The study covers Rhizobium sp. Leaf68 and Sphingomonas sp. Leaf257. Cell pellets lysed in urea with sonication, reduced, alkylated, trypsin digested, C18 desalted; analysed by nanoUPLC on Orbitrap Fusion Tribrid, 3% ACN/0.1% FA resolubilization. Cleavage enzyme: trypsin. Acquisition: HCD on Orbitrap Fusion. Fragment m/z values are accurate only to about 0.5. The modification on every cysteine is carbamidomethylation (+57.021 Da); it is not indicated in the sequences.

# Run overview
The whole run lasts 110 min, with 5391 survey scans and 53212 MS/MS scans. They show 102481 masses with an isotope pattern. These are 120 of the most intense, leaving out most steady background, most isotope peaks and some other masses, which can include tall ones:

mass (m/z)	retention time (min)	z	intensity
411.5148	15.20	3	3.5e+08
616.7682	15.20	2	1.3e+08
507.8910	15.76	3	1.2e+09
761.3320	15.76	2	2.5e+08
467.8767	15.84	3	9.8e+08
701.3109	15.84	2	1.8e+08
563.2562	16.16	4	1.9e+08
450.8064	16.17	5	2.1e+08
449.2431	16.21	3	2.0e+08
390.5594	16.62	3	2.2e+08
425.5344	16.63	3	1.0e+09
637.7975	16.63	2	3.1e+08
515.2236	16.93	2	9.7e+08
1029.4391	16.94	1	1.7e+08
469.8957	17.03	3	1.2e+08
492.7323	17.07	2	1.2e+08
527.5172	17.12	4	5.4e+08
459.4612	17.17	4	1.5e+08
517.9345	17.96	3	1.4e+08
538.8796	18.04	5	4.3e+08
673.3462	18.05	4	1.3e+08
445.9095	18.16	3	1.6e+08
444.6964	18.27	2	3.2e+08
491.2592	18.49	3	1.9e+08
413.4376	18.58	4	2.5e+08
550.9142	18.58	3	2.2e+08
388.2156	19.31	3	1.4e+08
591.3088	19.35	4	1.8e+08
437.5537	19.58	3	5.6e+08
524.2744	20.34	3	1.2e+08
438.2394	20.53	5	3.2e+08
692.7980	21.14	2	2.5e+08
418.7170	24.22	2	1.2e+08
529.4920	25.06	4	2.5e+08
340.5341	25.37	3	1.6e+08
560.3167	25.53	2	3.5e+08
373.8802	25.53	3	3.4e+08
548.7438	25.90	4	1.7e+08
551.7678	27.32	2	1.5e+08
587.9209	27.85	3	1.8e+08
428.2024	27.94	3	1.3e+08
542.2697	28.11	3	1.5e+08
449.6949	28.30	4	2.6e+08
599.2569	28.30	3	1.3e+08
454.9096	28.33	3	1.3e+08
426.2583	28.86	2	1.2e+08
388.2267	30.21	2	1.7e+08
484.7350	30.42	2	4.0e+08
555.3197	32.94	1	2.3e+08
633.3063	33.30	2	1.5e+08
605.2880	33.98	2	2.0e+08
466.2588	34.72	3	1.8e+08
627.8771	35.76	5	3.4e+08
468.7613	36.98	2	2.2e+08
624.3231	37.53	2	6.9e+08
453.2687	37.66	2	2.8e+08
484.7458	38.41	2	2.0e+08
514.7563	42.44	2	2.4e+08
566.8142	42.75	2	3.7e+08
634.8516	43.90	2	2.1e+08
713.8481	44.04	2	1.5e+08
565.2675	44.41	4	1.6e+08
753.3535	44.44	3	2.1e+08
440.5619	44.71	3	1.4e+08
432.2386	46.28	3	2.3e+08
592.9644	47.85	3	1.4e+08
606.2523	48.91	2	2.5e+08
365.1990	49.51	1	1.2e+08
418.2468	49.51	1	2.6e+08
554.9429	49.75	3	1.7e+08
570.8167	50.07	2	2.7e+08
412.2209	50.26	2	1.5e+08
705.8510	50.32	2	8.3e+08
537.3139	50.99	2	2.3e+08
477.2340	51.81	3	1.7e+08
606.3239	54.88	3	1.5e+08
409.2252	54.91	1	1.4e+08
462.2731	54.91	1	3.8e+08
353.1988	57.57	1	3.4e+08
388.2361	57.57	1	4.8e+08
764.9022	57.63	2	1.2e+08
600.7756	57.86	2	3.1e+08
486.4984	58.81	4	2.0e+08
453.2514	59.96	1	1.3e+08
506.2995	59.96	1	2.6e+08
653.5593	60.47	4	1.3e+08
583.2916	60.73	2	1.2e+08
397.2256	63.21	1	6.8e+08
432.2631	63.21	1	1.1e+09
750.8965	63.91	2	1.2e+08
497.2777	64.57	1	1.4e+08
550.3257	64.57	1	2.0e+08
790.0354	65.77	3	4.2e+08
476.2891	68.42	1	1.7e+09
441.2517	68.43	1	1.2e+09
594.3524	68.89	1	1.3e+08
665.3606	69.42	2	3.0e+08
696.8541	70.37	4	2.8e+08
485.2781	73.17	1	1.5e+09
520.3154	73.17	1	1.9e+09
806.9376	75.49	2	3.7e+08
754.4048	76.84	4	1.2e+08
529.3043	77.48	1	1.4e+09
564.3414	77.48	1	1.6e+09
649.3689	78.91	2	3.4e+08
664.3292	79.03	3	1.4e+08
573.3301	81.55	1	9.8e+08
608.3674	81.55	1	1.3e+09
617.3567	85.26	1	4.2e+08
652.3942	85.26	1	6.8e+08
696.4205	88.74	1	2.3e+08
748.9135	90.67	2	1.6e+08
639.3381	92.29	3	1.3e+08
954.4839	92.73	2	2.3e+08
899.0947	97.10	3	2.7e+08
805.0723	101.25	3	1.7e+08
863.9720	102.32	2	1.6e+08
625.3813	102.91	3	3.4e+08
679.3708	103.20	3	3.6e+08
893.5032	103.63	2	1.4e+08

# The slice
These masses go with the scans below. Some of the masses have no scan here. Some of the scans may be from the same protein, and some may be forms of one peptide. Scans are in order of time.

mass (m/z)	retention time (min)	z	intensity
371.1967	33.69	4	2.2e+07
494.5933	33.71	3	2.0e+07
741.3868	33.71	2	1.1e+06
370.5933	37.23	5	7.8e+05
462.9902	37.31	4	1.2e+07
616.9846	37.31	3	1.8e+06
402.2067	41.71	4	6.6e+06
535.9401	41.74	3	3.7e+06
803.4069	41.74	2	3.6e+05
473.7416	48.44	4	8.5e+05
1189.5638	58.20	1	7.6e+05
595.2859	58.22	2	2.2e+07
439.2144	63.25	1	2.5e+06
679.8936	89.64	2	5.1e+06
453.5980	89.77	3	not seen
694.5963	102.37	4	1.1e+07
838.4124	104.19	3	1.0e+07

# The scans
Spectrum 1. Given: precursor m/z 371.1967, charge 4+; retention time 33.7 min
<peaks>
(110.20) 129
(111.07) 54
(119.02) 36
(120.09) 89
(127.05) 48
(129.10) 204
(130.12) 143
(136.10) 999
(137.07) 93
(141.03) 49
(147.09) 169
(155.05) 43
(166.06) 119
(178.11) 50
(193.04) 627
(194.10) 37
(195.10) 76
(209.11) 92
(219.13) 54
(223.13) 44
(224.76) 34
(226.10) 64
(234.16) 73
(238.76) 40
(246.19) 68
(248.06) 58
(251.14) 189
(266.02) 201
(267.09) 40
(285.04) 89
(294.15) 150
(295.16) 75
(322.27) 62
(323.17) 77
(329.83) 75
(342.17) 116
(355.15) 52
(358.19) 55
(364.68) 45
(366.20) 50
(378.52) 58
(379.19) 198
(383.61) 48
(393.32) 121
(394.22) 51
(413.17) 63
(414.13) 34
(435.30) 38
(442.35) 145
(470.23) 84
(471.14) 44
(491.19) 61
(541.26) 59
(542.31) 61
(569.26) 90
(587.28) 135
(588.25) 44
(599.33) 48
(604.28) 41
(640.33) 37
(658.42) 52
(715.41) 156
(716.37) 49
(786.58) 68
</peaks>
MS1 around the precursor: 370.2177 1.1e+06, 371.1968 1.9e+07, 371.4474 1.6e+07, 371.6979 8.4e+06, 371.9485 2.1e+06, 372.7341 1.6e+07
Matched peaks: 147.09 -> y1 +K, 246.19 -> y2 +V, 393.32 -> y3 +F, 587.28 -> y5 +GH, 294.15 -> y5 2+, 658.42 -> y6 +A, 715.41 -> y7 +G, 442.35 -> y9 2+ +PA, 542.31 -> b5, 599.33 -> b6 +G, 129.10 -> y1-H2O, 569.26 -> y5-H2O, 193.04 -> a2, 110.20 -> imm. H, 120.09 -> imm. F, 136.10 -> imm. Y, 588.25 -> y5 iso1, 716.37 -> y7 iso1
Candidate: GYIHAGPAGAGHFVK
Certainty: 0.99

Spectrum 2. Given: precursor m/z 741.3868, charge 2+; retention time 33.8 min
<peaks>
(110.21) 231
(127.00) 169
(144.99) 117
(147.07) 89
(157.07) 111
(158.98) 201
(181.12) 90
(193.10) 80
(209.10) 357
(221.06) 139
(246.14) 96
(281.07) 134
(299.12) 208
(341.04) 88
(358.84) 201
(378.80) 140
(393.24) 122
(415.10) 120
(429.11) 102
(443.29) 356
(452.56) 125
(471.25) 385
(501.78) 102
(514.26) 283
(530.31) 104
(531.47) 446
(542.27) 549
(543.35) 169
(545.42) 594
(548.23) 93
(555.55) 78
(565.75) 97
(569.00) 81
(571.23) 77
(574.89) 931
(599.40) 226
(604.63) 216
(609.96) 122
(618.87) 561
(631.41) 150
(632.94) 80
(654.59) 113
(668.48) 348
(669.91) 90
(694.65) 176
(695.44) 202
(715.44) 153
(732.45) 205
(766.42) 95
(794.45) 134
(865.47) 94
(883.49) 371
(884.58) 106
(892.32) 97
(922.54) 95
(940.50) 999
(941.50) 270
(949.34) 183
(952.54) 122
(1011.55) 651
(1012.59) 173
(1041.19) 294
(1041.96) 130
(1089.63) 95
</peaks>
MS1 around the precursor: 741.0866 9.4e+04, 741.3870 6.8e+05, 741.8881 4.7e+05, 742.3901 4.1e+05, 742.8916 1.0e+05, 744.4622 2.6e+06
Same neutral mass as scan 1, in a different charge state and at about the same time. The peaks in common include scan 1's b5, b6, y1, y2, y3 and y7.
Matched peaks: 147.07 -> y1 +K, 246.14 -> y2 +V, 393.24 -> y3 +F, 530.31 -> y4 +H, 715.44 -> y7 +GAG, 883.49 -> y9 +PA, 940.50 -> y10 +G, 1011.55 -> y11 +A, 574.89 -> y12 2+ +H, 631.41 -> y13 2+ +I, 221.06 -> b2 +GY, 471.25 -> b4 +IH, 542.27 -> b5 +A, 599.40 -> b6 +G, 952.54 -> b11, 1089.63 -> b12 +H, 545.42 -> b12 2+, 618.87 -> b13 2+ +F, 668.48 -> b14 2+ +V, 193.10 -> a2, 443.29 -> a4, 514.26 -> a5, 571.23 -> a6, 732.45 -> precursor-H2O 2+, 110.21 -> imm. H, 543.35 -> b5 iso1, 884.58 -> y9 iso1, 941.50 -> y10 iso1, 1012.59 -> y11 iso1
Candidate: GYIHAGPAGAGHFVK
Certainty: 0.99

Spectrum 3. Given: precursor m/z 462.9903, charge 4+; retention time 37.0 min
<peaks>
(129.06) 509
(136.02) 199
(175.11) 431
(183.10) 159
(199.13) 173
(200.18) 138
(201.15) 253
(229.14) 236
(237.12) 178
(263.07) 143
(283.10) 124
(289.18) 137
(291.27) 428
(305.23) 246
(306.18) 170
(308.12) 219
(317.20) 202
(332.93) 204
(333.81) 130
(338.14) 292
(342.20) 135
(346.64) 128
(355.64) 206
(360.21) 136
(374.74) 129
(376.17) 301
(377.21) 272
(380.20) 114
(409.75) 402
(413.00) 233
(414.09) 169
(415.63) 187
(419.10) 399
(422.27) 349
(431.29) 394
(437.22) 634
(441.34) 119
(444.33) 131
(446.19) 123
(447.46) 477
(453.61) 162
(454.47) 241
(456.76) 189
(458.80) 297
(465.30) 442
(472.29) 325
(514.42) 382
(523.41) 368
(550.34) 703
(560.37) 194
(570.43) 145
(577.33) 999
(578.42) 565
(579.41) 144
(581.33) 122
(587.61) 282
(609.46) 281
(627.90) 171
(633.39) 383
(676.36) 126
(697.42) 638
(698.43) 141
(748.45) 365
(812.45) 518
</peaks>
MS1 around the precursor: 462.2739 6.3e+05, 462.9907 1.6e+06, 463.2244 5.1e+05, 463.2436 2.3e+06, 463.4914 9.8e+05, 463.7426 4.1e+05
Matched peaks: 175.11 -> y1 +R, 577.33 -> y5, 676.36 -> y6 +V, 570.43 -> y10 2+, 472.29 -> b4, 609.46 -> b5 +H, 437.22 -> b7 2+ +TY, 523.41 -> b9 2+ +GD, 587.61 -> b10 2+ +K, 360.21 -> y3-NH3, 446.19 -> y4-H2O, 289.18 -> y2-NH3 or y5 2+, 458.80 -> precursor-H2O 4+, 136.02 -> imm. Y
Candidate: SRVEHTYGDKVLSAMR
Certainty: 0.99

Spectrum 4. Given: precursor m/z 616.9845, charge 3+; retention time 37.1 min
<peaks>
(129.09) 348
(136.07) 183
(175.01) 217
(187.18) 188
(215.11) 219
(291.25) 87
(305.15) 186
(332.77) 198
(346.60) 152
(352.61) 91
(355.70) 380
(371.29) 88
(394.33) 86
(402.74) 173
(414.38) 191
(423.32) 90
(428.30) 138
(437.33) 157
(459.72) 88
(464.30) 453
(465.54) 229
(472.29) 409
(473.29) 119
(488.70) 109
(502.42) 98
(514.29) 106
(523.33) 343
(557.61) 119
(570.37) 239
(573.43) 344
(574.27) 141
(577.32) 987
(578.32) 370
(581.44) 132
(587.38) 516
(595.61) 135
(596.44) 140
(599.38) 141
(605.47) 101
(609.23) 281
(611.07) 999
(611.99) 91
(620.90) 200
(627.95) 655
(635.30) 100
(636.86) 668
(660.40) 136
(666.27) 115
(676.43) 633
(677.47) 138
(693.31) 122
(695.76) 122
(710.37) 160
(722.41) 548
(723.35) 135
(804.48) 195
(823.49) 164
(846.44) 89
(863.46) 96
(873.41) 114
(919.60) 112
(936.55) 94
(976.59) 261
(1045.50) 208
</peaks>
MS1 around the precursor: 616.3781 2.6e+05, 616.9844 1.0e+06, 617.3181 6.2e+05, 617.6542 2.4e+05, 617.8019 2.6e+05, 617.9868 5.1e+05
The same neutral mass as scan 3, in a different charge state and at about the same time. Shared peaks include scan 3's b4, b7 2+, b9 2+, b10 2+, y1, y5, y6 and y10 2+.
Matched peaks: 175.01 -> y1 +R, 464.30 -> y4 +SAM, 577.32 -> y5 +L, 676.43 -> y6 +V, 804.48 -> y7 +K, 402.74 -> y7 2+, 919.60 -> y8 +D, 976.59 -> y9 +G, 488.70 -> y9 2+, 570.37 -> y10 2+ +Y, 620.90 -> y11 2+ +T, 472.29 -> b4, 710.37 -> b6 +HT, 355.70 -> b6 2+, 873.41 -> b7 +Y, 437.33 -> b7 2+, 1045.50 -> b9 +GD, 523.33 -> b9 2+, 587.38 -> b10 2+ +K, 636.86 -> b11 2+ +V, 514.29 -> b9-H2O 2+, 627.95 -> b11-H2O 2+, 693.31 -> b6-NH3 or b12 2+, 611.07 -> precursor-H2O 3+, 136.07 -> imm. Y, 473.29 -> b4 iso1, 578.32 -> y5 iso1, 677.47 -> y6 iso1
Candidate: SRVEHTYGDKVLSAMR
Certainty: 0.99

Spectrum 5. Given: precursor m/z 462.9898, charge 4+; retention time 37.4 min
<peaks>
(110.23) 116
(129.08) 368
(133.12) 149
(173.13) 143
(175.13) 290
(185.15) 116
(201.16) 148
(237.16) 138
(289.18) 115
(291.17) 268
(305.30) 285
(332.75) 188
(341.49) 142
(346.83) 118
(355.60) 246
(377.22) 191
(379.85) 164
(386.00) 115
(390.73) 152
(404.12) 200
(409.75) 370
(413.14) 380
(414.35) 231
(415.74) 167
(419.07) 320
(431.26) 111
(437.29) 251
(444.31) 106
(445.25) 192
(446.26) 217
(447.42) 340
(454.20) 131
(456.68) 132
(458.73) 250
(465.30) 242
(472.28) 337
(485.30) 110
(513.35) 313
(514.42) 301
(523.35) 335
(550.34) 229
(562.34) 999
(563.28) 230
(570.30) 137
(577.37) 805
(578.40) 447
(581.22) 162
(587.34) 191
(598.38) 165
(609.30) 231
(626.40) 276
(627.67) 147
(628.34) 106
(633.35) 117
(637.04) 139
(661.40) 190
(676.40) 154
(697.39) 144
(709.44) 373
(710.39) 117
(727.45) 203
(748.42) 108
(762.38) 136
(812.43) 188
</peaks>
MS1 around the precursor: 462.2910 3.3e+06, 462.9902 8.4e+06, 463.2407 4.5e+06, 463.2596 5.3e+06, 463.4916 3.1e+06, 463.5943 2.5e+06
The same neutral mass as scan 4, in a different charge state and at about the same time. Recurring here: scan 4's b7 2+, b9 2+, b10 2+, b11 2+, y1, y5, y6 and y10 2+.
Matched peaks: 175.13 -> y1 +R, 377.22 -> y3 +AM, 577.37 -> y5 +LS, 676.40 -> y6 +V, 570.30 -> y10 2+, 472.28 -> b4, 609.30 -> b5 +H, 437.29 -> b7 2+ +TY, 523.35 -> b9 2+ +GD, 587.34 -> b10 2+ +K, 637.04 -> b11 2+ +V, 446.26 -> y4-H2O, 289.18 -> y2-NH3 or y5 2+, 458.73 -> precursor-H2O 4+, 110.23 -> imm. H
Candidate: SRVEHTYGDKVLSAMR
Certainty: 0.99

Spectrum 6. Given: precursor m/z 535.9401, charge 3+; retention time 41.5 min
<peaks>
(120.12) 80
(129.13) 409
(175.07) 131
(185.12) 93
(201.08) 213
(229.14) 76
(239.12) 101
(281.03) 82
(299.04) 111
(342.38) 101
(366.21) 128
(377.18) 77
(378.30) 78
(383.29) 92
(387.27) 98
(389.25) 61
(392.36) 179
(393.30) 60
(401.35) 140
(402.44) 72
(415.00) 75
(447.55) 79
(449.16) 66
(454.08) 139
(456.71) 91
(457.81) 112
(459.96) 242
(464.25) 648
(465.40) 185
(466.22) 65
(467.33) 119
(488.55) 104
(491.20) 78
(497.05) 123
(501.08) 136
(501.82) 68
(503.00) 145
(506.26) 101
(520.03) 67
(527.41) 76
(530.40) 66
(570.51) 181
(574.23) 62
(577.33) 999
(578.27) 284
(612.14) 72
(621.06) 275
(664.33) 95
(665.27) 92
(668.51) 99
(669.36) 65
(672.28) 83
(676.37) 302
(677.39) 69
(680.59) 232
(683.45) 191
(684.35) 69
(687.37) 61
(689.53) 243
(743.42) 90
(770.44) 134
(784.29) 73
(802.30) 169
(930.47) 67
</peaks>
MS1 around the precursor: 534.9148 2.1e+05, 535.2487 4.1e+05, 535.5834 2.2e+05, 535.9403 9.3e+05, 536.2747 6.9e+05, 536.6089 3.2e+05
Compared with scan 5, the neutral mass is about 243.13 Da lighter. The peaks in common include scan 5's y1, y3, y5, y6 and y10 2+. Moved by the same mass: that scan's b4 to 229.14 (b2 here), b5 to 366.21 (b3 here).
Matched peaks: 175.07 -> y1 +R, 377.18 -> y3 +AM, 464.25 -> y4 +S, 577.33 -> y5 +L, 676.37 -> y6 +V, 570.51 -> y10 2+, 621.06 -> y11 2+ +T, 689.53 -> y12 2+ +H, 229.14 -> b2 +VE, 366.21 -> b3 +H, 467.33 -> b4 +T, 687.37 -> b6 +YG, 802.30 -> b7 +D, 930.47 -> b8 +K, 449.16 -> b4-H2O, 784.29 -> b7-H2O, 456.71 -> b8-H2O 2+, 506.26 -> b9-H2O 2+, 201.08 -> a2, 465.40 -> y4 iso1, 578.27 -> y5 iso1, 677.39 -> y6 iso1
Candidate: VEHTYGDKVLSAMR
Certainty: 0.99

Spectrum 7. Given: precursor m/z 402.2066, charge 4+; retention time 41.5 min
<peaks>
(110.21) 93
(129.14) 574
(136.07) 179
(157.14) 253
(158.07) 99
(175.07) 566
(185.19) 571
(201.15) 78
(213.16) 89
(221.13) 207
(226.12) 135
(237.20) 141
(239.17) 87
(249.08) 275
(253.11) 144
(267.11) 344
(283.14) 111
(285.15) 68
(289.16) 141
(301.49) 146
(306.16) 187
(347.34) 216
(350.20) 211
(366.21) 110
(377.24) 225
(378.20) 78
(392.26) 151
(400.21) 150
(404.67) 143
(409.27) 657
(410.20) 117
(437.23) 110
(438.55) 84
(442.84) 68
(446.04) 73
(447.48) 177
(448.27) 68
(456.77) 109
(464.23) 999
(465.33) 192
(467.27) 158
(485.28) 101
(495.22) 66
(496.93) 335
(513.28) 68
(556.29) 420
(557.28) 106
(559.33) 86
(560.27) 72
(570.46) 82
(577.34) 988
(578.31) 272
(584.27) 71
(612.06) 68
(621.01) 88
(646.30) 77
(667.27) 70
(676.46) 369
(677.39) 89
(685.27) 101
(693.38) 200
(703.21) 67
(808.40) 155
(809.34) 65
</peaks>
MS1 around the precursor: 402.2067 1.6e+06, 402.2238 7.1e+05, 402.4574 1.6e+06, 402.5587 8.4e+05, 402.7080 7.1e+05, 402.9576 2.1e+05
The same neutral mass as scan 6, in a different charge state and at about the same time. The peaks in common include that scan's b4, y1, y3, y4, y5, y6, y10 2+ and y11 2+.
Matched peaks: 175.07 -> y1 +R, 306.16 -> y2 +M, 377.24 -> y3 +A, 464.23 -> y4 +S, 577.34 -> y5 +L, 676.46 -> y6 +V, 570.46 -> y10 2+, 621.01 -> y11 2+ +T, 366.21 -> b3 +VEH, 467.27 -> b4 +T, 157.14 -> y1-H2O, 559.33 -> y5-H2O, 456.77 -> b8-H2O 2+, 201.15 -> a2, 289.16 -> y2-NH3 or y5 2+, 110.21 -> imm. H, 136.07 -> imm. Y, 378.20 -> y3 iso1, 465.33 -> y4 iso1, 578.31 -> y5 iso1, 677.39 -> y6 iso1
Candidate: VEHTYGDKVLSAMR
Certainty: 0.99

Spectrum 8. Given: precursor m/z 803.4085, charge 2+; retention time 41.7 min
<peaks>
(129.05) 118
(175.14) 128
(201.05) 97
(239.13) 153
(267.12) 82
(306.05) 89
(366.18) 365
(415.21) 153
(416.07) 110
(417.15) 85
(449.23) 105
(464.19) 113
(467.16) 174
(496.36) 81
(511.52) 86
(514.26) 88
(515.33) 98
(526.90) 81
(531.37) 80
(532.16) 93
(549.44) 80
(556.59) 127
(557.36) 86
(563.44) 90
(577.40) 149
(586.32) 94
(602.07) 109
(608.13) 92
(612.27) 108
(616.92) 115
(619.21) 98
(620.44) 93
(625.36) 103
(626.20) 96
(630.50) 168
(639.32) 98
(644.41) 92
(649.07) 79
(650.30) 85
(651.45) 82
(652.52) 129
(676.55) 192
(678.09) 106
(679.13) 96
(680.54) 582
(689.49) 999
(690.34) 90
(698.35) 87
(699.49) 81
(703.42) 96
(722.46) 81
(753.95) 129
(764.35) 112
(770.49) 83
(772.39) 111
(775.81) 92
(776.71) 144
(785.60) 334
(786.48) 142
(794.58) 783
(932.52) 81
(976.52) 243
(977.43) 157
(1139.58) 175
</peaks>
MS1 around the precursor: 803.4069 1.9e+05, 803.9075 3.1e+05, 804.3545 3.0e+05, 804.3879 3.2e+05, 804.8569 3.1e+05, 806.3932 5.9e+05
Same neutral mass as scan 6, in a different charge state and at about the same time. Recurring here: that scan's b3, b4, y1, y4, y5 and y12 2+.
Matched peaks: 175.14 -> y1 +R, 306.05 -> y2 +M, 464.19 -> y4 +SA, 577.40 -> y5 +L, 976.52 -> y9, 1139.58 -> y10 +Y, 689.49 -> y12 2+ +HT, 753.95 -> y13 2+ +E, 366.18 -> b3 +VEH, 467.16 -> b4 +T, 680.54 -> y12-H2O 2+, 449.23 -> b4-H2O, 612.27 -> b5-H2O, 201.05 -> a2, 794.58 -> precursor-H2O 2+, 977.43 -> y9 iso1
Candidate: VEHTYGDKVLSAMR
Certainty: 0.99

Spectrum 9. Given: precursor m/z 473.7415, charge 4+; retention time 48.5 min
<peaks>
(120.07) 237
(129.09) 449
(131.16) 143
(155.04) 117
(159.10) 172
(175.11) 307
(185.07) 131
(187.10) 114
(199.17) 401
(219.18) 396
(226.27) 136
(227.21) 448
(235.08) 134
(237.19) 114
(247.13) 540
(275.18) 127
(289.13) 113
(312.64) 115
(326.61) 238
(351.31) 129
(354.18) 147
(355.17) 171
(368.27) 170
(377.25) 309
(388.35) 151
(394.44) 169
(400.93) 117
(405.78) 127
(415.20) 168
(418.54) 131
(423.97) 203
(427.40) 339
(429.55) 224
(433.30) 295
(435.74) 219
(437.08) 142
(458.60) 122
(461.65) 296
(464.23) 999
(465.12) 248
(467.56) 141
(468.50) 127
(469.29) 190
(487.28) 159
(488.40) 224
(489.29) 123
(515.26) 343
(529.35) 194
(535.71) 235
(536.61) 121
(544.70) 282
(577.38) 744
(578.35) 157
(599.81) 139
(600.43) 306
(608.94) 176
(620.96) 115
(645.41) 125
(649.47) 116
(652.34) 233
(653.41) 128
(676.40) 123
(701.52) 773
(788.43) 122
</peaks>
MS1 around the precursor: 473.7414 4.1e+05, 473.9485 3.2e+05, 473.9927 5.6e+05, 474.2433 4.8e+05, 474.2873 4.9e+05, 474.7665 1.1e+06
Matched peaks: 175.11 -> y1 +R, 377.25 -> y3 +AM, 464.23 -> y4 +S, 577.38 -> y5 +L, 676.40 -> y6 +V, 620.96 -> y11 2+, 515.26 -> b4, 652.34 -> b5 +H, 544.70 -> b9 2+, 608.94 -> b10 2+ +K, 289.13 -> y2-NH3 or y5 2+, 487.28 -> b8 2+ or a4, 469.29 -> precursor-H2O 4+, 465.12 -> y4 iso1, 578.35 -> y5 iso1, 653.41 -> b5 iso1
Candidate: (carb)-SRVEHTYGDKVLSAMR
Certainty: 0.50

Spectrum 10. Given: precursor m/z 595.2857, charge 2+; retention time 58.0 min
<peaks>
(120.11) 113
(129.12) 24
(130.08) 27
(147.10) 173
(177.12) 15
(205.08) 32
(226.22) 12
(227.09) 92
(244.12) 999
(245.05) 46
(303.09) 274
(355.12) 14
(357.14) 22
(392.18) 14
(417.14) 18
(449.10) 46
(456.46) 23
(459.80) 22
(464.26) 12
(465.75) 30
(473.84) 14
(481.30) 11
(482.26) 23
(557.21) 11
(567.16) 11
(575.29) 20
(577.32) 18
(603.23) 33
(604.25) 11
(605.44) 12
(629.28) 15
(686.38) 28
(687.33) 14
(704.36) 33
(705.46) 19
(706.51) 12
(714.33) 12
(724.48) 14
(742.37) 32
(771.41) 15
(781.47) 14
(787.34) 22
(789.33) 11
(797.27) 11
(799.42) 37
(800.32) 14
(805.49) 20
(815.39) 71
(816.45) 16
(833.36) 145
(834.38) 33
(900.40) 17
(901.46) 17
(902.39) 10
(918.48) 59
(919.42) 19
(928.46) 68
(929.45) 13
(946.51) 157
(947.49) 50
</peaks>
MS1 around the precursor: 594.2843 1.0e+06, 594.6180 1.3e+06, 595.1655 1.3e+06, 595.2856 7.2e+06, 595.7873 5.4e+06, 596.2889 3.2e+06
Matched peaks: 147.10 -> y1 +Q, 244.12 -> y2 +P, 357.14 -> y3 +I, 205.08 -> b2 +FG, 603.23 -> b6, 704.36 -> b7 +T, 833.36 -> b8 +E, 946.51 -> b9 +I, 129.12 -> y1-H2O, 130.08 -> y1-NH3, 227.09 -> y2-NH3, 686.38 -> b7-H2O, 815.39 -> b8-H2O, 928.46 -> b9-H2O, 575.29 -> a6, 918.48 -> a9, 604.25 -> b6 iso1, 687.33 -> b7-H2O iso1, 705.46 -> b7 iso1, 816.45 -> b8-H2O iso1, 834.38 -> b8 iso1, 929.45 -> b9-H2O iso1, 947.49 -> b9 iso1
Candidate: FGFGGHTEIPQ
Certainty: 0.99

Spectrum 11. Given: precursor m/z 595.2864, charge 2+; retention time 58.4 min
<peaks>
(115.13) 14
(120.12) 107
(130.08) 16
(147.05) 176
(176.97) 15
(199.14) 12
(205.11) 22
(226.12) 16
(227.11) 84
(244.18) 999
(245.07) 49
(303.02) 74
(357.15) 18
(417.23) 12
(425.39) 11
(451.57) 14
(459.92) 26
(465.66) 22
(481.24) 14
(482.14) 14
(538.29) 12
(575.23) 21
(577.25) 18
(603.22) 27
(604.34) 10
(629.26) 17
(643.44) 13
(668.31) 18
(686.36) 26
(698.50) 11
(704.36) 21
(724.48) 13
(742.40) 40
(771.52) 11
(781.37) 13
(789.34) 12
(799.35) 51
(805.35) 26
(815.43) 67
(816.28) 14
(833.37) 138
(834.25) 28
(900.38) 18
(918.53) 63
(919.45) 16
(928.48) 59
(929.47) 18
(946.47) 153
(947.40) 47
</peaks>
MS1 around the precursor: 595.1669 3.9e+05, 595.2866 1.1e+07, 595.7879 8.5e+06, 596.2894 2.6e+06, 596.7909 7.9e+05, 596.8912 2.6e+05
Same precursor as scan 10 and at about the same time. The peaks in common include scan 10's b2, b6, b7, b8, b9, y1 and y2.
Matched peaks: 147.05 -> y1 +Q, 244.18 -> y2 +P, 205.11 -> b2 +FG, 603.22 -> b6, 704.36 -> b7 +T, 833.37 -> b8 +E, 946.47 -> b9 +I, 227.11 -> y2-NH3, 686.36 -> b7-H2O, 815.43 -> b8-H2O, 928.48 -> b9-H2O, 575.23 -> a6, 805.35 -> a8, 918.53 -> a9, 604.34 -> b6 iso1, 816.28 -> b8-H2O iso1, 834.25 -> b8 iso1, 929.47 -> b9-H2O iso1, 947.40 -> b9 iso1
Candidate: FGFGGHTEIPQ
Certainty: 0.99

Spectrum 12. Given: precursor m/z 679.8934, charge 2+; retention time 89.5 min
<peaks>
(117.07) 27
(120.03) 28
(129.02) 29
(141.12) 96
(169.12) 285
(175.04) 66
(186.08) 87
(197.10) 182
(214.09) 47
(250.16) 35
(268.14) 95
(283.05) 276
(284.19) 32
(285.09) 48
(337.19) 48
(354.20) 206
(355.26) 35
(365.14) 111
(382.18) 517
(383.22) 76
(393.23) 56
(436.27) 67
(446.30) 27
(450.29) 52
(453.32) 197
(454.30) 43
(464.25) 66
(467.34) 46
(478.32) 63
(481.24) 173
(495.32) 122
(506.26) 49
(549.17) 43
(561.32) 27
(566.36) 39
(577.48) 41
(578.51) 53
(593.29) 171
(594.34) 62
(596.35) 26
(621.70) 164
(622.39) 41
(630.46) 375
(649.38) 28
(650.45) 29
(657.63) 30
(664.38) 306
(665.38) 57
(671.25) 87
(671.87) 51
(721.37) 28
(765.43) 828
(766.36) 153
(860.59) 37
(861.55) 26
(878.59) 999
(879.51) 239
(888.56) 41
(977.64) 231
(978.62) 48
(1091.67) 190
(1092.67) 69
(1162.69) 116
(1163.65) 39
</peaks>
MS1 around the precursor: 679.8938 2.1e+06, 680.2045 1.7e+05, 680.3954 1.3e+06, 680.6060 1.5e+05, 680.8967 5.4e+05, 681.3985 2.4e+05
Matched peaks: 175.04 -> y1 +R, 393.23 -> y3 +FA, 506.26 -> y4 +L, 593.29 -> y5 +S, 664.38 -> y6 +A, 765.43 -> y7 +T, 878.59 -> y8 +L, 977.64 -> y9 +V, 1091.67 -> y10 +N, 1162.69 -> y11 +A, 630.46 -> y12 2+ +P, 197.10 -> b2 +VP, 268.14 -> b3 +A, 382.18 -> b4 +N, 481.24 -> b5 +V, 594.34 -> b6 +L, 250.16 -> b3-H2O, 365.14 -> b4-NH3, 464.25 -> b5-NH3, 169.12 -> a2, 354.20 -> a4, 453.32 -> a5, 566.36 -> a6, 120.03 -> imm. F, 665.38 -> y6 iso1, 879.51 -> y8 iso1, 978.62 -> y9 iso1, 1092.67 -> y10 iso1, 1163.65 -> y11 iso1
Candidate: VPANVLTASLFAR
Certainty: 0.99

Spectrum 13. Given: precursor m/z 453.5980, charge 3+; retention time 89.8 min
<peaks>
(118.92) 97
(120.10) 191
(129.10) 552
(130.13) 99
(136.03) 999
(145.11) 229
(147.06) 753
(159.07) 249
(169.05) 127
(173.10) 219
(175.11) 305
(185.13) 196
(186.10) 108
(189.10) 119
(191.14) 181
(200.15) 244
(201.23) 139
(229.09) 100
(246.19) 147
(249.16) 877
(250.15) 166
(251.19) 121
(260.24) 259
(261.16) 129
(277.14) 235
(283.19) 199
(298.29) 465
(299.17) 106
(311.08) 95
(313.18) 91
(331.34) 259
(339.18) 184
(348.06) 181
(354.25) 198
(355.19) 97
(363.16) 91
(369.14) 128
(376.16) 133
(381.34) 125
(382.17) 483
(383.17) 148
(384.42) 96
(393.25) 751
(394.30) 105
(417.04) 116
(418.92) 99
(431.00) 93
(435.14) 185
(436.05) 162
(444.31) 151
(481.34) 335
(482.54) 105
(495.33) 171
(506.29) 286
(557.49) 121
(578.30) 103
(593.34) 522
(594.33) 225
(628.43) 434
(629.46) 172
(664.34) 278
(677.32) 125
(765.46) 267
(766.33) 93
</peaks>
Same neutral mass as scan 12, in a different charge state and at about the same time. Shared peaks include that scan's b4, b5, y1, y3, y4, y5, y6 and y7.
Matched peaks: 175.11 -> y1 +R, 246.19 -> y2 +A, 393.25 -> y3 +F, 506.29 -> y4 +L, 593.34 -> y5 +S, 664.34 -> y6 +A, 765.46 -> y7 +T, 382.17 -> b4, 481.34 -> b5 +V, 557.49 -> b11 2+, 229.09 -> y2-NH3, 376.16 -> y3-NH3, 354.25 -> a4, 120.10 -> imm. F, 394.30 -> y3 iso1, 482.54 -> b5 iso1, 766.33 -> y7 iso1
Candidate: VPANVLTASLFAR
Certainty: 0.99

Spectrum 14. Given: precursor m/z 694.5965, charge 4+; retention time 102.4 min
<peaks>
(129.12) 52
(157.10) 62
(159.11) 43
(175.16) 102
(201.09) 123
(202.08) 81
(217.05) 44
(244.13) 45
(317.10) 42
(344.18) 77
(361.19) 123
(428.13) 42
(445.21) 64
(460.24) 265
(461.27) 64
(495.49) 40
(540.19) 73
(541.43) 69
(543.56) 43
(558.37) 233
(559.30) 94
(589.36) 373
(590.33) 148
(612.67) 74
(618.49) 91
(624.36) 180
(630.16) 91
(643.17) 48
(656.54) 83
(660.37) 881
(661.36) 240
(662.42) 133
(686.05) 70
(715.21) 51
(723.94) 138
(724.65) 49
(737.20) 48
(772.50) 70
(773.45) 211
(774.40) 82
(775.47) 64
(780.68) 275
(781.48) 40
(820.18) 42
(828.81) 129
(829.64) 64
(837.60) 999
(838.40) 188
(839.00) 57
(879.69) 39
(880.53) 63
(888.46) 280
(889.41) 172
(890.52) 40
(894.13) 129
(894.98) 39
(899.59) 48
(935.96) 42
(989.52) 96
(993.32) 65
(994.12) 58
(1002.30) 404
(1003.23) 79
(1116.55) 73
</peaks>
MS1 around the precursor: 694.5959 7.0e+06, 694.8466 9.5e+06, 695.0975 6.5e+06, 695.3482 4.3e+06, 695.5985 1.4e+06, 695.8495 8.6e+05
Matched peaks: 175.16 -> y1 +R, 361.19 -> y2 +W, 460.24 -> y3 +V, 589.36 -> y4 +E, 660.37 -> y5 +A, 773.45 -> y6 +I, 888.46 -> y7 +D, 989.52 -> y8 +T, 317.10 -> b3 +NSD, 445.21 -> b4 +K, 558.37 -> b5 +L, 723.94 -> b12 2+, 780.68 -> b13 2+ +L, 837.60 -> b14 2+ +N, 894.13 -> b15 2+ +L, 630.16 -> b16 3+ +T, 1002.30 -> b17 2+ +D, 157.10 -> y1-H2O, 344.18 -> y2-NH3, 656.54 -> y11-H2O 2+, 428.13 -> b4-NH3, 540.19 -> b5-H2O, 159.11 -> imm. W, 461.27 -> y3 iso1, 559.30 -> b5 iso1, 590.33 -> y4 iso1, 661.36 -> y5 iso1, 774.40 -> y6 iso1, 889.41 -> y7 iso1
Candidate: NSDKLPEDERFDLNLTDIAEVWR
Certainty: 0.99

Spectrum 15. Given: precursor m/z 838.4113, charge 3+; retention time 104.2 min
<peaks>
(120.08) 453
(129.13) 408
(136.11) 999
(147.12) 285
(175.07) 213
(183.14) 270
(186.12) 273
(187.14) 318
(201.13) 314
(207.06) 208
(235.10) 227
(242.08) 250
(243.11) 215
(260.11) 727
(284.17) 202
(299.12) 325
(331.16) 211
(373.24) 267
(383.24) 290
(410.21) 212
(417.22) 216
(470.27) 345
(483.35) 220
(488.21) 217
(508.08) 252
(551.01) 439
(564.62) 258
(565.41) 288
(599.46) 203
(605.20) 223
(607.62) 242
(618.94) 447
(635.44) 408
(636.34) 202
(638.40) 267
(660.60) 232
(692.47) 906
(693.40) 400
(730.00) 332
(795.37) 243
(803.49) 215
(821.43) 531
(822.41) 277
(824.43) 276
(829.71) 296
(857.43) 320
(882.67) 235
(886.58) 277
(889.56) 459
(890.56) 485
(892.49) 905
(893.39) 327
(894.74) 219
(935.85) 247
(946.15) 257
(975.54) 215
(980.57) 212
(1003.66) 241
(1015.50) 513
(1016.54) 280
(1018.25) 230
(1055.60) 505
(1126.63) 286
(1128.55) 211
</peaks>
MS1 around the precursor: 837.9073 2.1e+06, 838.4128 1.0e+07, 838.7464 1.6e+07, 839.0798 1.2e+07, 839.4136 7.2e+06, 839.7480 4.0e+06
Matched peaks: 147.12 -> y1 +K, 260.11 -> y2 +L, 373.24 -> y3 +I, 187.14 -> y3 2+, 488.21 -> y4 +D, 635.44 -> y5 +F, 692.47 -> y6 +G, 821.43 -> y7 +E, 892.49 -> y8 +A, 1055.60 -> y9 +Y, 1126.63 -> y10 +A, 795.37 -> b7, 1015.50 -> b9 +YG, 1128.55 -> b10 +L, 730.00 -> b13 2+ +MQA, 129.13 -> y1-H2O, 803.49 -> y7-H2O, 638.40 -> a6, 120.08 -> imm. F, 136.11 -> imm. Y, 636.34 -> y5 iso1, 822.41 -> y7 iso1, 893.39 -> y8 iso1, 1016.54 -> b9 iso1
Candidate: MIHNGIEYGLMQAYAEGFDILK
Certainty: 0.99

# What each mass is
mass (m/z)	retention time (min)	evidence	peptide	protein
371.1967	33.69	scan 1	GYIHAGPAGAGHFVK	gnd
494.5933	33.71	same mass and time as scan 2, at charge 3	GYIHAGPAGAGHFVK	gnd
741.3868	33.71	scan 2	GYIHAGPAGAGHFVK	gnd
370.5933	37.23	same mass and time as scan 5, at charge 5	SRVEHTYGDKVLSAMR	gnd
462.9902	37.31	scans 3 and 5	SRVEHTYGDKVLSAMR	gnd
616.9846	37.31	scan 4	SRVEHTYGDKVLSAMR	gnd
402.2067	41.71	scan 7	VEHTYGDKVLSAMR	gnd
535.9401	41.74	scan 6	VEHTYGDKVLSAMR	gnd
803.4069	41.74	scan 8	VEHTYGDKVLSAMR	gnd
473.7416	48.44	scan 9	(carb)-SRVEHTYGDKVLSAMR (only a guess)	gnd, if the peptide is right
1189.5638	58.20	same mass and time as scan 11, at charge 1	FGFGGHTEIPQ	gnd
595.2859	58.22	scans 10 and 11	FGFGGHTEIPQ	gnd
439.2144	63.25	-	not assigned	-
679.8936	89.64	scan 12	VPANVLTASLFAR	gnd
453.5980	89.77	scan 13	VPANVLTASLFAR	gnd
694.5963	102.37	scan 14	NSDKLPEDERFDLNLTDIAEVWR	gnd
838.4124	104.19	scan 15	MIHNGIEYGLMQAYAEGFDILK	gnd

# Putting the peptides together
- Scans 1, 2, 3, 4, 5, 6, 7, 8, 10, 11, 12, 13, 14 and 15: 7 peptides of Decarboxylating 6-phosphogluconate dehydrogenase (gnd, A0A7Y7QSN2, Sphingomonas sanguinis). These scans cover residues 177-213, 216-238, 286-298 and 301-327 of its 327 residues. Scan 9 may belong here too.